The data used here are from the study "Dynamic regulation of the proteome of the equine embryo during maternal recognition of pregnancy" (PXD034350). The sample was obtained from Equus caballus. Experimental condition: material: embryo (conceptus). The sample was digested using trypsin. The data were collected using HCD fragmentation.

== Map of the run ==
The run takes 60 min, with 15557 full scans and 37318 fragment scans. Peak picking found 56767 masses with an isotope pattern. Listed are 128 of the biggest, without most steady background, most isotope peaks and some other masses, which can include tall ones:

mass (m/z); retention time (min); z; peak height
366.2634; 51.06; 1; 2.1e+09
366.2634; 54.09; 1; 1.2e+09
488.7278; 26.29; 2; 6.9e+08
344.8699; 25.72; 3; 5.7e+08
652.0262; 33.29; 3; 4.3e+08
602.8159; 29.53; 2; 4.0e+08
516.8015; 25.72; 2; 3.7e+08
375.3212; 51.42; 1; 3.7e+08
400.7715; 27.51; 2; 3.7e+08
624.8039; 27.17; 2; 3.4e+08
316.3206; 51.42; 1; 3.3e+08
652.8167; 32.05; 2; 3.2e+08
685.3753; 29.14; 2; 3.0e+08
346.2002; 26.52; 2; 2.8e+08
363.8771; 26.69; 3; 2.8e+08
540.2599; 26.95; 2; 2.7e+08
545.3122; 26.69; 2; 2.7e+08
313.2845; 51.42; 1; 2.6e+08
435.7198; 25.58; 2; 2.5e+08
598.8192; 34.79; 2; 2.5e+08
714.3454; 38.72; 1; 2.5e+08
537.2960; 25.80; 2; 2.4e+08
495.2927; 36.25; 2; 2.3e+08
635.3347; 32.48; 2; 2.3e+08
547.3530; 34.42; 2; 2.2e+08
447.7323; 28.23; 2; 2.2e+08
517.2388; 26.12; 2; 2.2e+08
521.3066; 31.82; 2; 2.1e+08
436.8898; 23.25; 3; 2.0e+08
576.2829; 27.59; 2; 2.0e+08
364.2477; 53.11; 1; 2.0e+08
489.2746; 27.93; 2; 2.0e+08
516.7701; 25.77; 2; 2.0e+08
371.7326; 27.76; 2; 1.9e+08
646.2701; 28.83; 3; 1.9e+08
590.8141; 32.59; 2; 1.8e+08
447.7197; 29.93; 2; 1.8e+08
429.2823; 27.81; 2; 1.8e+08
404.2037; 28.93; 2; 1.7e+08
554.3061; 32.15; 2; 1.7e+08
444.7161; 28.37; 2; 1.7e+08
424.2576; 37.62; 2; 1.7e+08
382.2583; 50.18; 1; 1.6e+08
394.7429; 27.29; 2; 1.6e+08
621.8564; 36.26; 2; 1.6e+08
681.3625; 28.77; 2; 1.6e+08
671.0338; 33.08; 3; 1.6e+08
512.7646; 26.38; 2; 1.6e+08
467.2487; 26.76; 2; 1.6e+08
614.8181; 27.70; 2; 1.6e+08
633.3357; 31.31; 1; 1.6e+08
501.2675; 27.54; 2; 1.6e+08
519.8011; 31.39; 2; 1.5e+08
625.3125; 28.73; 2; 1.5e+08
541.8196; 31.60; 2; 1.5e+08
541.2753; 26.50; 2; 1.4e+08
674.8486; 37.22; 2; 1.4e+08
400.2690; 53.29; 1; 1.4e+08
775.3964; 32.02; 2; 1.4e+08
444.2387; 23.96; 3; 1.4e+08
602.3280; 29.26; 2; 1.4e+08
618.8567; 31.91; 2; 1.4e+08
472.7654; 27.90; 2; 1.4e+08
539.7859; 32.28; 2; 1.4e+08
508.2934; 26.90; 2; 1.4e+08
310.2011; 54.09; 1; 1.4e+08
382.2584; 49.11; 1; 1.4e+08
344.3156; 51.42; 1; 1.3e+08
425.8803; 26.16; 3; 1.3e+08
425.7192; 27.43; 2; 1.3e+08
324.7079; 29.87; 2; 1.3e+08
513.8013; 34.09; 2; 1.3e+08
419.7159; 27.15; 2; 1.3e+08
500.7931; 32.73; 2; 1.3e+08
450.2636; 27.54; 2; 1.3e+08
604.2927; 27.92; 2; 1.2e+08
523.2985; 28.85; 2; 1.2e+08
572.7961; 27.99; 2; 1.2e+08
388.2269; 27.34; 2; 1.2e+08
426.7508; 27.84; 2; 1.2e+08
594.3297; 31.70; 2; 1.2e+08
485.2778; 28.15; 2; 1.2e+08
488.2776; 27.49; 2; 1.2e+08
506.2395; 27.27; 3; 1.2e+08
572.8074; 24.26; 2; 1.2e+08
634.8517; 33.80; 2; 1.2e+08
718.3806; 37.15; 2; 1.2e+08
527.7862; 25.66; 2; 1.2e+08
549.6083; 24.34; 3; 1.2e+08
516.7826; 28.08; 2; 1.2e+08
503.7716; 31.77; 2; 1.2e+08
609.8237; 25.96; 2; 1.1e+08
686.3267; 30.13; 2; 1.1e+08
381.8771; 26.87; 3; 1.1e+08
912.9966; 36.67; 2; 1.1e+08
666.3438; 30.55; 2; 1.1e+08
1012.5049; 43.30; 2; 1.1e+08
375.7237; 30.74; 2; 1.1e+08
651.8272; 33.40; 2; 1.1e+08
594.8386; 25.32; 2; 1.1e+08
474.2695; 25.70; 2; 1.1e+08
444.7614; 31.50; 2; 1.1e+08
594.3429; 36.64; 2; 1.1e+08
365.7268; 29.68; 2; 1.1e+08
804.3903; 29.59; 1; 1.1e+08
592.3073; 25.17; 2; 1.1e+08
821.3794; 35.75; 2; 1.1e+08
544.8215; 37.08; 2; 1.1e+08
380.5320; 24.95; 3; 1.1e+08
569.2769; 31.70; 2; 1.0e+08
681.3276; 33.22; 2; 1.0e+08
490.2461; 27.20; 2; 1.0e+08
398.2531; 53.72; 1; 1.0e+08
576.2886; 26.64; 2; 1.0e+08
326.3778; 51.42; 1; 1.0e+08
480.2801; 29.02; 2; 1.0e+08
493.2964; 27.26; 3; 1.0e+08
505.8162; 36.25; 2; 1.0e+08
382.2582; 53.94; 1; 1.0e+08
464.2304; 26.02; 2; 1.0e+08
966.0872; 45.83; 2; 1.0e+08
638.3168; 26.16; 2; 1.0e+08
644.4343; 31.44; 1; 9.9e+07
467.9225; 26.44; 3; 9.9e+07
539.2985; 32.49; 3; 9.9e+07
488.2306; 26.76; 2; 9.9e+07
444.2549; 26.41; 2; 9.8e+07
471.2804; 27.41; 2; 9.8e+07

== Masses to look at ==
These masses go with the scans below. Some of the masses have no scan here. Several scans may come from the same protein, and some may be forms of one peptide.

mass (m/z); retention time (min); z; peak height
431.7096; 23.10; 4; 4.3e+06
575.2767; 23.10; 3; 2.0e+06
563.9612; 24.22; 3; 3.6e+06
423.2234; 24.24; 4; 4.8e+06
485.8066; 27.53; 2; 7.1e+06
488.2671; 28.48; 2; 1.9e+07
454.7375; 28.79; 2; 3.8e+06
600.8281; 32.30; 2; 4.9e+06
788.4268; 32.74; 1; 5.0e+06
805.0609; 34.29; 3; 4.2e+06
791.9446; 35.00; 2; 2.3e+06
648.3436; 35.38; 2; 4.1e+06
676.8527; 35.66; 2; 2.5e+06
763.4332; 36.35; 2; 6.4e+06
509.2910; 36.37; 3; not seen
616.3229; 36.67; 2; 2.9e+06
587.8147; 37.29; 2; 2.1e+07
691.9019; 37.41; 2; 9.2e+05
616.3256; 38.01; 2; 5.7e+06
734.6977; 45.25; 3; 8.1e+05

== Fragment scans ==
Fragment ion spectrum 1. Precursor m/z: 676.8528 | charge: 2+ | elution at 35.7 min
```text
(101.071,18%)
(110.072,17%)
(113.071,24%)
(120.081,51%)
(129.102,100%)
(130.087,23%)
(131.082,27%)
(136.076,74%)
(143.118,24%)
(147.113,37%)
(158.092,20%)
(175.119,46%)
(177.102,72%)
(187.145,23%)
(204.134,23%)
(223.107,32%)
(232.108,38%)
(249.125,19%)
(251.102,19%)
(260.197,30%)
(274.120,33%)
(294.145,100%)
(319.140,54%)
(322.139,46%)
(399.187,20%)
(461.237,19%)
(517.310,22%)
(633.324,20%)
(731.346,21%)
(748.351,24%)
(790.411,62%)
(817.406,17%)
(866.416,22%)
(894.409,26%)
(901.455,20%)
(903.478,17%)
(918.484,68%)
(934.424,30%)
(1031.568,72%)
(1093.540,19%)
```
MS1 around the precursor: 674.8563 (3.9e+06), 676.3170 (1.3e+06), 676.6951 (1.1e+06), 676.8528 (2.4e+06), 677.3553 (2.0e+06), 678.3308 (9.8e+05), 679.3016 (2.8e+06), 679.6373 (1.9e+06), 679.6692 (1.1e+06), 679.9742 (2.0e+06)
Annotation:
175.119 y1
517.310 y5
918.484 y8
1031.568 y9
322.139 b2
158.092 y1-17
901.455 y8-17
131.082 a1
294.145 a2
101.071 Imm-Q
136.076 Imm-Y
Candidate: (cam)-TYIQC(cam)IAAISR - 40%
Protein: Cullin associated and neddylation dissociated 1 (CAND1, A0A9L0SMI3), if the peptide is right

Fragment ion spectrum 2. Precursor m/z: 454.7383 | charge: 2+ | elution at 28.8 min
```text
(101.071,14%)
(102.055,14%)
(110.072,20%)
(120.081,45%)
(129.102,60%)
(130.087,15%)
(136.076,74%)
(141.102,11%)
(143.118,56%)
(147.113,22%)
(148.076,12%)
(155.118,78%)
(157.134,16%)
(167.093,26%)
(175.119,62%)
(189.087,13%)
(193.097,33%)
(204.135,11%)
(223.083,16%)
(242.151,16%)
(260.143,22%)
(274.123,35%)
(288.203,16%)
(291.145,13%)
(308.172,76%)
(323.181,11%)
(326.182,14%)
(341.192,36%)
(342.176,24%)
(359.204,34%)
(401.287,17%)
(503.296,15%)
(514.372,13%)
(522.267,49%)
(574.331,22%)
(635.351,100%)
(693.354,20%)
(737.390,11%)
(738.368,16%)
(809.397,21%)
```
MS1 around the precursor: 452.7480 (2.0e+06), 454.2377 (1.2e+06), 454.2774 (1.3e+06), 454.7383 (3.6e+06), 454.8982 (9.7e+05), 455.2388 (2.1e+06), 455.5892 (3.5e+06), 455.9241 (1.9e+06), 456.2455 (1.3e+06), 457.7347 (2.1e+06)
Annotation:
147.113 y1
738.368 y6
129.102 y1-18
130.087 y1-17
143.118 a1
102.055 Imm-E
136.076 Imm-Y
Candidate: (cam)-IGEYLEK - 35%
Protein: Cullin associated and neddylation dissociated 1 (CAND1, A0A9L0SMI3), if the peptide is right

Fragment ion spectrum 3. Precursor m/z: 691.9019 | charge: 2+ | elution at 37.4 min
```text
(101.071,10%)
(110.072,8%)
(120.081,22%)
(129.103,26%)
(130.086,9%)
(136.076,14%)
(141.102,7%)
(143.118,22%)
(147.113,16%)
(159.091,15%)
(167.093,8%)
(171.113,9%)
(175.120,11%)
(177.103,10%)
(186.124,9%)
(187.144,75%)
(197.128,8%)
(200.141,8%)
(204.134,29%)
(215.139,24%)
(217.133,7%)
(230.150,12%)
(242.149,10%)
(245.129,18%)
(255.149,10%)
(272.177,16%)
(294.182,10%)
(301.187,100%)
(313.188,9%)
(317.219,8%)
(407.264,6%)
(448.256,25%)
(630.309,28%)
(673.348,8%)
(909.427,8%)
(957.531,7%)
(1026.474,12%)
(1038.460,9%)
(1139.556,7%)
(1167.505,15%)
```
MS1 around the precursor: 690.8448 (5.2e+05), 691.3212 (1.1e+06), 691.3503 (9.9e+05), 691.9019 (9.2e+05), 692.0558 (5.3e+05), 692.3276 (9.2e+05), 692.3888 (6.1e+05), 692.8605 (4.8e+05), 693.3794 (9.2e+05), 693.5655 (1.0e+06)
Annotation:
147.113 y1
630.309 y5
957.531 y8
171.113 b2
242.149 b3
313.188 b4
129.103 y1-18
130.086 y1-17
143.118 a2
Candidate: AVAALLTIPEAE(cam)K - 35% / AVAALLTIPE(cam)AEK - 35%
Protein: Cullin associated and neddylation dissociated 1 (CAND1, A0A9L0SMI3), if the peptide is right

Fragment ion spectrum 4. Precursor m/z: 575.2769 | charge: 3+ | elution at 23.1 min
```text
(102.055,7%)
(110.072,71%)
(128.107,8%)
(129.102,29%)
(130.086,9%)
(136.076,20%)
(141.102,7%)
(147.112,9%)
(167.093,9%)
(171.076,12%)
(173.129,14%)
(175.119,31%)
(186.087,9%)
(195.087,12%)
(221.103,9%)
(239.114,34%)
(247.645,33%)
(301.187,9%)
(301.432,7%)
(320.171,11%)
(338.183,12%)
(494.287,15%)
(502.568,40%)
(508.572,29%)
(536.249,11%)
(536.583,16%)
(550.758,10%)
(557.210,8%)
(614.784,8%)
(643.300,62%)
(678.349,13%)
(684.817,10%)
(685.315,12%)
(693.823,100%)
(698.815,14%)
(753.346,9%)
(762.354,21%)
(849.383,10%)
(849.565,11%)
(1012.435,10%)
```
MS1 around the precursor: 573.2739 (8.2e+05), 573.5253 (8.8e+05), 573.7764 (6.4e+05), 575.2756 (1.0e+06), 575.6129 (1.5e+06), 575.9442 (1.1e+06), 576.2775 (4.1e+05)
Annotation:
175.119 y1
494.287 y3
247.645 y3(2+)
550.758 y9(2+)
614.784 y10(2+)
643.300 y11(2+)
693.823 y12(2+)
762.354 y13(2+)
508.572 y13(3+)
338.183 b3
849.383 y7-17
684.817 y12-18(2+)
685.315 y12-17(2+)
753.346 y13-18(2+)
320.171 b3-18
173.129 a2
186.087 internal GQ
221.103 internal TH-18
239.114 internal TH
102.055 Imm-E
110.072 Imm-H
136.076 Imm-Y
Candidate: VTHTGQAYGAEDYRR - 99%
Protein: NADH dehydrogenase [ubiquinone] iron-sulfur protein 6, mitochondrial (NDUFS6, F6XVS1)

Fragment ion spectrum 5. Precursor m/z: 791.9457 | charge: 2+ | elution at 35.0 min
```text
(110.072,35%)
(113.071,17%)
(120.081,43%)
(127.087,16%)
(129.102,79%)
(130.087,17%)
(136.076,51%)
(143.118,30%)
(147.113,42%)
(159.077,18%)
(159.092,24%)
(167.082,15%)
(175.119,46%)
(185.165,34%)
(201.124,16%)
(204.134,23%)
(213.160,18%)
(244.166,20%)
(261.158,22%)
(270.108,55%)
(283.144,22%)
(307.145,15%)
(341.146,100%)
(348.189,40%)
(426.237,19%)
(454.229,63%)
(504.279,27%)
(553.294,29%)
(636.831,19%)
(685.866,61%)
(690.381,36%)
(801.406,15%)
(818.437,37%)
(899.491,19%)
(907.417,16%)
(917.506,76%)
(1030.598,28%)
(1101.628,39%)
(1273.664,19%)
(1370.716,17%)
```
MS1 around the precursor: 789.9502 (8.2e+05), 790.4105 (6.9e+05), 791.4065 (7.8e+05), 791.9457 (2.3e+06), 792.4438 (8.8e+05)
Annotation:
147.113 y1
204.134 y2
261.158 y3
348.189 y4
504.279 y6
690.381 y8
818.437 y9
917.506 y10
1030.598 y11
1101.628 y12
1273.664 y13
1370.716 y14
685.866 y14(2+)
213.160 b2
553.294 b5
129.102 y1-18
130.087 y1-17
801.406 y9-17
899.491 y10-18
185.165 a2
270.108 internal PD(cam)
341.146 internal PD(cam)A
454.229 internal LPD(cam)A
Candidate: VLPD(cam)AIVQSVGVSGGK - 90%
Protein: Apoptosis-inducing factor 1, mitochondrial (AIFM1, F6WXF6)

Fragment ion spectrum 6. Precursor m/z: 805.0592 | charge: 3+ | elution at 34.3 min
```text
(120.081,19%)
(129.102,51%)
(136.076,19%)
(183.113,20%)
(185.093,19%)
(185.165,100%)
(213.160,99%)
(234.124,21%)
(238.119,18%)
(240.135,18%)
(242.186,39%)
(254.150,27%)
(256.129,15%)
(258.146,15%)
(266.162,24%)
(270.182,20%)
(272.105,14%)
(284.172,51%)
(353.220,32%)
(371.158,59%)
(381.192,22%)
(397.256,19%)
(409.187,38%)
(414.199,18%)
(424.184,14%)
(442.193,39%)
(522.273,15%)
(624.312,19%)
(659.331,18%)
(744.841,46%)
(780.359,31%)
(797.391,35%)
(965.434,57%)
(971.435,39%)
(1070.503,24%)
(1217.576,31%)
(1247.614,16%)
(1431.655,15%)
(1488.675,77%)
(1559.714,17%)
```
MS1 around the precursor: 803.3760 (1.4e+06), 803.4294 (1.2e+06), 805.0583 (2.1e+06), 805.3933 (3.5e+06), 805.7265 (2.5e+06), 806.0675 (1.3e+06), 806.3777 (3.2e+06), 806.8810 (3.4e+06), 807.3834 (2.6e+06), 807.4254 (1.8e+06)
Annotation: none
Candidate: unknown

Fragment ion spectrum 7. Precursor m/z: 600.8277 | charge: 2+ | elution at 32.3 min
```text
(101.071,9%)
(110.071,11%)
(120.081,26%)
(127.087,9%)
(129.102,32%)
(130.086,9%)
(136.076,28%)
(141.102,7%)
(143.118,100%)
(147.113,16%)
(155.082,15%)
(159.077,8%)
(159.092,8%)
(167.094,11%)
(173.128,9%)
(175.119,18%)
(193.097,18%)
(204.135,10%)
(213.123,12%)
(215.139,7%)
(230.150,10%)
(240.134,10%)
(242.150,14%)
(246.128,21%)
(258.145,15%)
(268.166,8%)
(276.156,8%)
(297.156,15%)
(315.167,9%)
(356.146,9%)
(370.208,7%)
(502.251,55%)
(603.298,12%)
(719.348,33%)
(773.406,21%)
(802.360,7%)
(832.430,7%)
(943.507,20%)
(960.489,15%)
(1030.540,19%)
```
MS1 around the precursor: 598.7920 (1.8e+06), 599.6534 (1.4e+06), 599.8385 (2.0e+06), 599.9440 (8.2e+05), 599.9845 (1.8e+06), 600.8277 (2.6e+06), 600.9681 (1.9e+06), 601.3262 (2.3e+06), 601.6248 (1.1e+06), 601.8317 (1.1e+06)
Annotation:
147.113 y1
276.156 y2
502.251 y4
603.298 y5
773.406 y7
943.507 y9
1030.540 y10
258.145 b2
315.167 b3
129.102 y1-18
130.086 y1-17
240.134 b2-18
297.156 b3-18
143.118 a1
230.150 a2
215.139 internal LT
356.146 internal PEE
Candidate: (cam)-ISGLGLTPEEK - 80%
Protein: Apoptosis-inducing factor 1, mitochondrial (AIFM1, F6WXF6), if the peptide is right

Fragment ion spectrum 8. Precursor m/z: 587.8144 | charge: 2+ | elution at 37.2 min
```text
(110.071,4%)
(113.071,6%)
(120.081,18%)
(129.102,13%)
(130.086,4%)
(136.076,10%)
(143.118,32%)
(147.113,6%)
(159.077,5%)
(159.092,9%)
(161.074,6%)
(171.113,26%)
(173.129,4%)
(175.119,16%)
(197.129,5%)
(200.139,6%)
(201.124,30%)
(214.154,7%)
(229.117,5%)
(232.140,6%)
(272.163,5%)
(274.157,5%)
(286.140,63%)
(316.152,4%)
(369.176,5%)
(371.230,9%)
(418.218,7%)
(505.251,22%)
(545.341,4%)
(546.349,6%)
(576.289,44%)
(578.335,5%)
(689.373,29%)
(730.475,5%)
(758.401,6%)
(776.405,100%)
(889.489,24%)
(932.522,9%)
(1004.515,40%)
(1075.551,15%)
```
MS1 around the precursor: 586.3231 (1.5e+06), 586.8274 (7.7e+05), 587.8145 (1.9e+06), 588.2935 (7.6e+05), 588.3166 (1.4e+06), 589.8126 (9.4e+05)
Annotation:
175.119 y1
232.140 y2
418.218 y3
505.251 y4
576.289 y5
689.373 y6
776.405 y7
889.489 y8
1004.515 y9
1075.551 y10
171.113 b2
286.140 b3
758.401 y7-18
143.118 a2
159.077 internal AS
173.129 internal IS-28
201.124 internal IS
229.117 internal DI
272.163 internal SLA
316.152 internal DIS
159.092 Imm-W
Candidate: VADISLASWGR - 99%
Protein: Adenosylhomocysteinase (F6VIG9)

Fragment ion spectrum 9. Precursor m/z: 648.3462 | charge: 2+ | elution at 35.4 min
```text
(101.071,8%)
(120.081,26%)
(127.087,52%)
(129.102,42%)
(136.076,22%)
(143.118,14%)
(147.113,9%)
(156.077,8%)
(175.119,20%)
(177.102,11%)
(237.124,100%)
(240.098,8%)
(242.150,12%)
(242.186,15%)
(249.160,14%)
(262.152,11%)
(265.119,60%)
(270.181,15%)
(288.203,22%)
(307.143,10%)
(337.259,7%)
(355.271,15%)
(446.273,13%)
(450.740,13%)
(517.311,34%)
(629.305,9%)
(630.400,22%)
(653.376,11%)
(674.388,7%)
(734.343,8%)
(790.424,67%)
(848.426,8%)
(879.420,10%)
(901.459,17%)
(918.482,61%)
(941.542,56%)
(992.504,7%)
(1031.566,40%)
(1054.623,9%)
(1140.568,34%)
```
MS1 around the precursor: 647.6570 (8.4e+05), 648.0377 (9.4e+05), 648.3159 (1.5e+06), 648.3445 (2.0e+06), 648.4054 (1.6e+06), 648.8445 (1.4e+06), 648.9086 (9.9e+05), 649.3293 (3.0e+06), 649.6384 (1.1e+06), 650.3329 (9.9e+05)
Annotation:
175.119 y1
262.152 y2
446.273 y4
517.311 y5
630.400 y6
790.424 y7
918.482 y8
1031.566 y9
265.119 b2
901.459 y8-17
450.740 y8-18(2+)
237.124 a2
242.150 internal IQ
101.071 Imm-Q
136.076 Imm-Y
Candidate: TYIQC(cam)IAAISR - 90%
Protein: Cullin associated and neddylation dissociated 1 (CAND1, A0A9L0SMI3)

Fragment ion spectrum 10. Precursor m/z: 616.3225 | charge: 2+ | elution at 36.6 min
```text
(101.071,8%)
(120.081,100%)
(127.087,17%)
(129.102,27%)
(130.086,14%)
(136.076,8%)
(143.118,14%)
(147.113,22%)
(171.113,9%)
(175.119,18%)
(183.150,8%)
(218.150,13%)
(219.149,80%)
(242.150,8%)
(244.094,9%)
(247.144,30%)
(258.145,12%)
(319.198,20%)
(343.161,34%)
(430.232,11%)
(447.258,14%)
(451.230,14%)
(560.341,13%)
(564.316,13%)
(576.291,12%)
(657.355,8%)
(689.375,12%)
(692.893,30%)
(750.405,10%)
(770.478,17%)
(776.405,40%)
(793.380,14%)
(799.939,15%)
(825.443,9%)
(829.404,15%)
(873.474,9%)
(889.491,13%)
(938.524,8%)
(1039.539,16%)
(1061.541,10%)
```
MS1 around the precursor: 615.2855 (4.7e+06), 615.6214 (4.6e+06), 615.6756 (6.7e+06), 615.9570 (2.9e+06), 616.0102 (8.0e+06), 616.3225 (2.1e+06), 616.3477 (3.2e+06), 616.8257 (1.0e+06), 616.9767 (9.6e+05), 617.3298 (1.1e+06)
Compared with scan 8, this peptide measures about 57.02 Da heavier. The peaks in common include that scan's b2, y1, y5, y6, y7 and y8. Moved by the same mass: scan 8's b3 to 343.161, y9 to 1061.541.
Annotation:
175.119 y1
576.291 y5
689.375 y6
776.405 y7
889.491 y8
1061.541 y9
171.113 b2
343.161 b3
143.118 a2
Candidate: VAD(cam)ISLASWGR - 90%
Protein: Adenosylhomocysteinase (F6VIG9)

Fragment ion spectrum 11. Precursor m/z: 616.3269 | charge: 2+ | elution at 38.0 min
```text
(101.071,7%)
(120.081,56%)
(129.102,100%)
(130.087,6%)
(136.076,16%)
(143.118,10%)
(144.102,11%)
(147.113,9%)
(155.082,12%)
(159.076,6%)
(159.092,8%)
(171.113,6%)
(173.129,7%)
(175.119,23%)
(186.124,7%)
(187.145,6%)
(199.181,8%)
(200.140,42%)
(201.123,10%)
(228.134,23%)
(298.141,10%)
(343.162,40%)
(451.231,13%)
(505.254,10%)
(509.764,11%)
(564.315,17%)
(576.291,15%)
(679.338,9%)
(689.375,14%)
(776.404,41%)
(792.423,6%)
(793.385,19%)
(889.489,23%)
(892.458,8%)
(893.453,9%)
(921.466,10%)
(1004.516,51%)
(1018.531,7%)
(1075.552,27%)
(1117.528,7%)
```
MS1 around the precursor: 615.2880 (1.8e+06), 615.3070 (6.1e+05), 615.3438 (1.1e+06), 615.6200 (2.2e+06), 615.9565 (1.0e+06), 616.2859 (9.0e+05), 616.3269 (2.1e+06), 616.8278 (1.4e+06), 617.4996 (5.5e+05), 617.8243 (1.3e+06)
Same precursor as scan 10. A modification may sit on another residue here, which would move the fragments between the two sites. The peaks in common include scan 10's b3, y1, y5, y6, y7 and y8.
Annotation:
175.119 y1
505.254 y4
576.291 y5
689.375 y6
776.404 y7
889.489 y8
1004.516 y9
1075.552 y10
228.134 b2
343.162 b3
129.102 a1
200.140 a2
159.076 internal AS
173.129 internal IS-28
201.123 internal IS
159.092 Imm-W
Candidate: (cam)-VADISLASWGR - 80%
Protein: Adenosylhomocysteinase (F6VIG9), if the peptide is right

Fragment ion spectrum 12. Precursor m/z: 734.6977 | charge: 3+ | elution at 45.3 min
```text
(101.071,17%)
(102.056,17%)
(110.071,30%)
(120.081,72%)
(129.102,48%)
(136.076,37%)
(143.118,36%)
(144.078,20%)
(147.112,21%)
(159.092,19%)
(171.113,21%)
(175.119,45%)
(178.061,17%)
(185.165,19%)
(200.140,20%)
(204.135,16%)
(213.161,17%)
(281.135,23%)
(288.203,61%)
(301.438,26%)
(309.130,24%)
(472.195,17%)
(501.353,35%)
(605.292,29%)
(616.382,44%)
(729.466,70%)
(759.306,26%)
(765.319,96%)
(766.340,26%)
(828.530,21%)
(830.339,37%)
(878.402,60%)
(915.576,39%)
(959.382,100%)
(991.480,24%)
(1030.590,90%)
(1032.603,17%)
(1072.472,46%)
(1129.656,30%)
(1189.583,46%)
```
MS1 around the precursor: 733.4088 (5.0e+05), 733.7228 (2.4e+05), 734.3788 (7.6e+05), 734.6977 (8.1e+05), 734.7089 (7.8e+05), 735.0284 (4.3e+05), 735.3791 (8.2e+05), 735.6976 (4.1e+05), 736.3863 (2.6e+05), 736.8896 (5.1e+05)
Annotation:
175.119 y1
288.203 y2
605.292 y5
765.319 y6
878.402 y7
991.480 y8
1189.583 y10
101.071 Imm-Q
120.081 Imm-F
Candidate: TSTQFLSFTPTLIC(cam)SDDLR - 90%
Protein: AP-2 complex subunit alpha (AP2A2, A0A9L0R5S8)

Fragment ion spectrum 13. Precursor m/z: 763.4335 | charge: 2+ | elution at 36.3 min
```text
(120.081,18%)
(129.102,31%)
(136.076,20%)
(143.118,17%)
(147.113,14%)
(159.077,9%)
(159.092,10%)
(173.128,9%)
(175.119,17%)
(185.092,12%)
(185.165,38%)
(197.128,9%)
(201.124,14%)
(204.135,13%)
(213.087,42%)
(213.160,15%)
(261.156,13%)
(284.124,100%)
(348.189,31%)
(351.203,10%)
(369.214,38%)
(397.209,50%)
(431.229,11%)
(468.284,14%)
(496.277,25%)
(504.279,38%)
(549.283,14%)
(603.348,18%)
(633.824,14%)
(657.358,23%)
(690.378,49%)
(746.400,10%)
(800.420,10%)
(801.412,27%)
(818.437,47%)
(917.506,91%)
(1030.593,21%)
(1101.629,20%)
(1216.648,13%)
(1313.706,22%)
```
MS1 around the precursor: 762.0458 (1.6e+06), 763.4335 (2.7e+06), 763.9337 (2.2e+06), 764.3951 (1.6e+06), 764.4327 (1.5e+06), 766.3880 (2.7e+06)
Relative to scan 5, this peptide measures about 57.02 Da lighter. Recurring here: that scan's y3, y4, y6, y8, y9, y10, y11 and y12. Moved by the same mass, divided by the ion's charge: scan 5's b5 to 496.277, y13 to 1216.648, y14 to 1313.706, y14(2+) to 657.358.
Annotation:
147.113 y1
204.135 y2
261.156 y3
348.189 y4
504.279 y6
603.348 y7
690.378 y8
818.437 y9
917.506 y10
1030.593 y11
1101.629 y12
1216.648 y13
1313.706 y14
657.358 y14(2+)
213.160 b2
496.277 b5
129.102 y1-18
800.420 y9-18
801.412 y9-17
185.165 a2
468.284 a5
185.092 internal PD-28
213.087 internal PD
284.124 internal PDA
397.209 internal LPDA
Candidate: VLPDAIVQSVGVSGGK - 99%
Protein: Apoptosis-inducing factor 1, mitochondrial (AIFM1, F6WXF6)

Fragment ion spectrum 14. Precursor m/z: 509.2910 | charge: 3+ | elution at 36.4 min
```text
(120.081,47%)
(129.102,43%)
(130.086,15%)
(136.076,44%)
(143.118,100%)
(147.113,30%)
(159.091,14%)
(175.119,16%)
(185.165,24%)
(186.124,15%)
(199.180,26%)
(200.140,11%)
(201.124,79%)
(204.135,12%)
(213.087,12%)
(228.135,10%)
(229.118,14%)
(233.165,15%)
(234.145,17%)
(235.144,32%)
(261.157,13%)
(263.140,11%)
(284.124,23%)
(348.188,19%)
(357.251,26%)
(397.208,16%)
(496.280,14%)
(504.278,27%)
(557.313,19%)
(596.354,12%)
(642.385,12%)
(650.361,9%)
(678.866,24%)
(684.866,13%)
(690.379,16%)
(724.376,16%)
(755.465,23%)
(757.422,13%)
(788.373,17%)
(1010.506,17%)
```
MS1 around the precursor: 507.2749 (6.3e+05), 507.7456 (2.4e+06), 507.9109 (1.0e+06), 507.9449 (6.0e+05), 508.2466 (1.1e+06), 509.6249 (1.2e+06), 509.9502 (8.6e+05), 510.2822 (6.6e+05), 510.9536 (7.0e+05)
Same neutral mass as scan 13, at another charge and at about the same time. Recurring here: that scan's b5, y1, y2, y3, y4, y6 and y8.
Annotation:
147.113 y1
204.135 y2
261.157 y3
348.188 y4
504.278 y6
690.379 y8
496.280 b5
129.102 y1-18
130.086 y1-17
186.124 y2-18
185.165 a2
Candidate: VLPDAIVQSVGVSGGK - 90%
Protein: Apoptosis-inducing factor 1, mitochondrial (AIFM1, F6WXF6)

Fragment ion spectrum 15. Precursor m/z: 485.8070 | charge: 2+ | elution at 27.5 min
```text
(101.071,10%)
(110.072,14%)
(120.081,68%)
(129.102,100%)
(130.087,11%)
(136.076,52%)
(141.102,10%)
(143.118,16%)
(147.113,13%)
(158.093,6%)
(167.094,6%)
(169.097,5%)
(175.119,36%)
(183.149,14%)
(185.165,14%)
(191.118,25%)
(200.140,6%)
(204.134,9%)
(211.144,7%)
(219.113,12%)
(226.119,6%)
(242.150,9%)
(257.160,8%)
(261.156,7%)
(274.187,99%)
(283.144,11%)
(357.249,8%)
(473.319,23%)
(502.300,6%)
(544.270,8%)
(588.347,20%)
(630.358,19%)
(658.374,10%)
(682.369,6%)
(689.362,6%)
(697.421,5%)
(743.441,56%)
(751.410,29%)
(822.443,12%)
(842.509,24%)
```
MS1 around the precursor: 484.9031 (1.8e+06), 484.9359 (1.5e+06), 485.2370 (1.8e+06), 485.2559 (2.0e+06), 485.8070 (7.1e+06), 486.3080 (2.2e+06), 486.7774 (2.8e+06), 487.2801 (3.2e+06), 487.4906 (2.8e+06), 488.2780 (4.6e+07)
Annotation:
175.119 y1
274.187 y2
502.300 y4
630.358 y5
743.441 y6
842.509 y7
697.421 b6
158.093 y1-17
257.160 y2-17
211.144 b2-17
101.071 Imm-Q
Candidate: KVIQLDVR - 99%
Protein: Apoptosis-inducing factor 1, mitochondrial (AIFM1, F6WXF6)

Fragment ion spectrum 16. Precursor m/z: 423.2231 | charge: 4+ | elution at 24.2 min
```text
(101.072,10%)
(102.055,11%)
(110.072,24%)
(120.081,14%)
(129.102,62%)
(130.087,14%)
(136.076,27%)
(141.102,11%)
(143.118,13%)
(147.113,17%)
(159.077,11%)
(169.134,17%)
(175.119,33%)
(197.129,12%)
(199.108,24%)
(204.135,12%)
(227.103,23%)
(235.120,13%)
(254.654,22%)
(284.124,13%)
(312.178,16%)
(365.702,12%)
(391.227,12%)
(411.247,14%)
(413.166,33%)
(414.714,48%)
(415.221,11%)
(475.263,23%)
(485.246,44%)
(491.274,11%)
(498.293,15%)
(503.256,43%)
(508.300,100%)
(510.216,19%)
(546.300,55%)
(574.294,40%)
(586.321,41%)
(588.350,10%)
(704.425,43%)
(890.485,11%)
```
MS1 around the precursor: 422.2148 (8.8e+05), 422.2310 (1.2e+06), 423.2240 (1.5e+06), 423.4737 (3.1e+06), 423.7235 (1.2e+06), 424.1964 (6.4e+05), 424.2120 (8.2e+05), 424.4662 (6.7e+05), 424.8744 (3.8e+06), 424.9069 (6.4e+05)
Annotation:
175.119 y1
411.247 y3
508.300 y4
254.654 y4(2+)
704.425 y6
890.485 y8
503.256 b5
574.294 b6
491.274 y4-17
485.246 b5-18
475.263 a5
546.300 a6
284.124 internal PEG
413.166 internal PEGE
102.055 Imm-E
110.072 Imm-H
Candidate: RATSSAPEGEPVPHVR - 90%
Protein: Apoptosis-inducing factor 1, mitochondrial (AIFM1, F6WXF6)

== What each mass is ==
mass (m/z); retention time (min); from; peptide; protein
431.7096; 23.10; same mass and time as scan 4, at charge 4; VTHTGQAYGAEDYRR; NDUFS6
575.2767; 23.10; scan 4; VTHTGQAYGAEDYRR; NDUFS6
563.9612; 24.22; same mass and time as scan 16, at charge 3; RATSSAPEGEPVPHVR; AIFM1
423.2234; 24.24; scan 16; RATSSAPEGEPVPHVR; AIFM1
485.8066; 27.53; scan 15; KVIQLDVR; AIFM1
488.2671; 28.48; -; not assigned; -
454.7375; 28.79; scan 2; (cam)-IGEYLEK (only a guess); CAND1, if the peptide is right
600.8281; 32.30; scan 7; (cam)-ISGLGLTPEEK (uncertain); AIFM1, if the peptide is right
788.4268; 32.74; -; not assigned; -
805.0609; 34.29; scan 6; not assigned; -
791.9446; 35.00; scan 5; VLPD(cam)AIVQSVGVSGGK; AIFM1
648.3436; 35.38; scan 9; TYIQC(cam)IAAISR; CAND1
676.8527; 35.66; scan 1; (cam)-TYIQC(cam)IAAISR (only a guess); CAND1, if the peptide is right
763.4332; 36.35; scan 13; VLPDAIVQSVGVSGGK; AIFM1
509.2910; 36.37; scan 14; VLPDAIVQSVGVSGGK; AIFM1
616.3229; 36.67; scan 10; VAD(cam)ISLASWGR; Adenosylhomocysteinase (F6VIG9)
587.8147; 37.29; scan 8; VADISLASWGR; Adenosylhomocysteinase (F6VIG9)
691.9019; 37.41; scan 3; AVAALLTIPEAE(cam)K (only a guess); CAND1, if the peptide is right
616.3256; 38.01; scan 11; (cam)-VADISLASWGR (uncertain); Adenosylhomocysteinase (F6VIG9), if the peptide is right
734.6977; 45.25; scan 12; TSTQFLSFTPTLIC(cam)SDDLR; AP2A2

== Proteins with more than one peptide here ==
- Scans 5, 13, 14, 15 and 16: 3 peptides of Apoptosis-inducing factor 1, mitochondrial (AIFM1, F6WXF6). These scans cover residues 112-127, 232-239 and 363-378 of its 625 residues. Scan 7 may belong here too.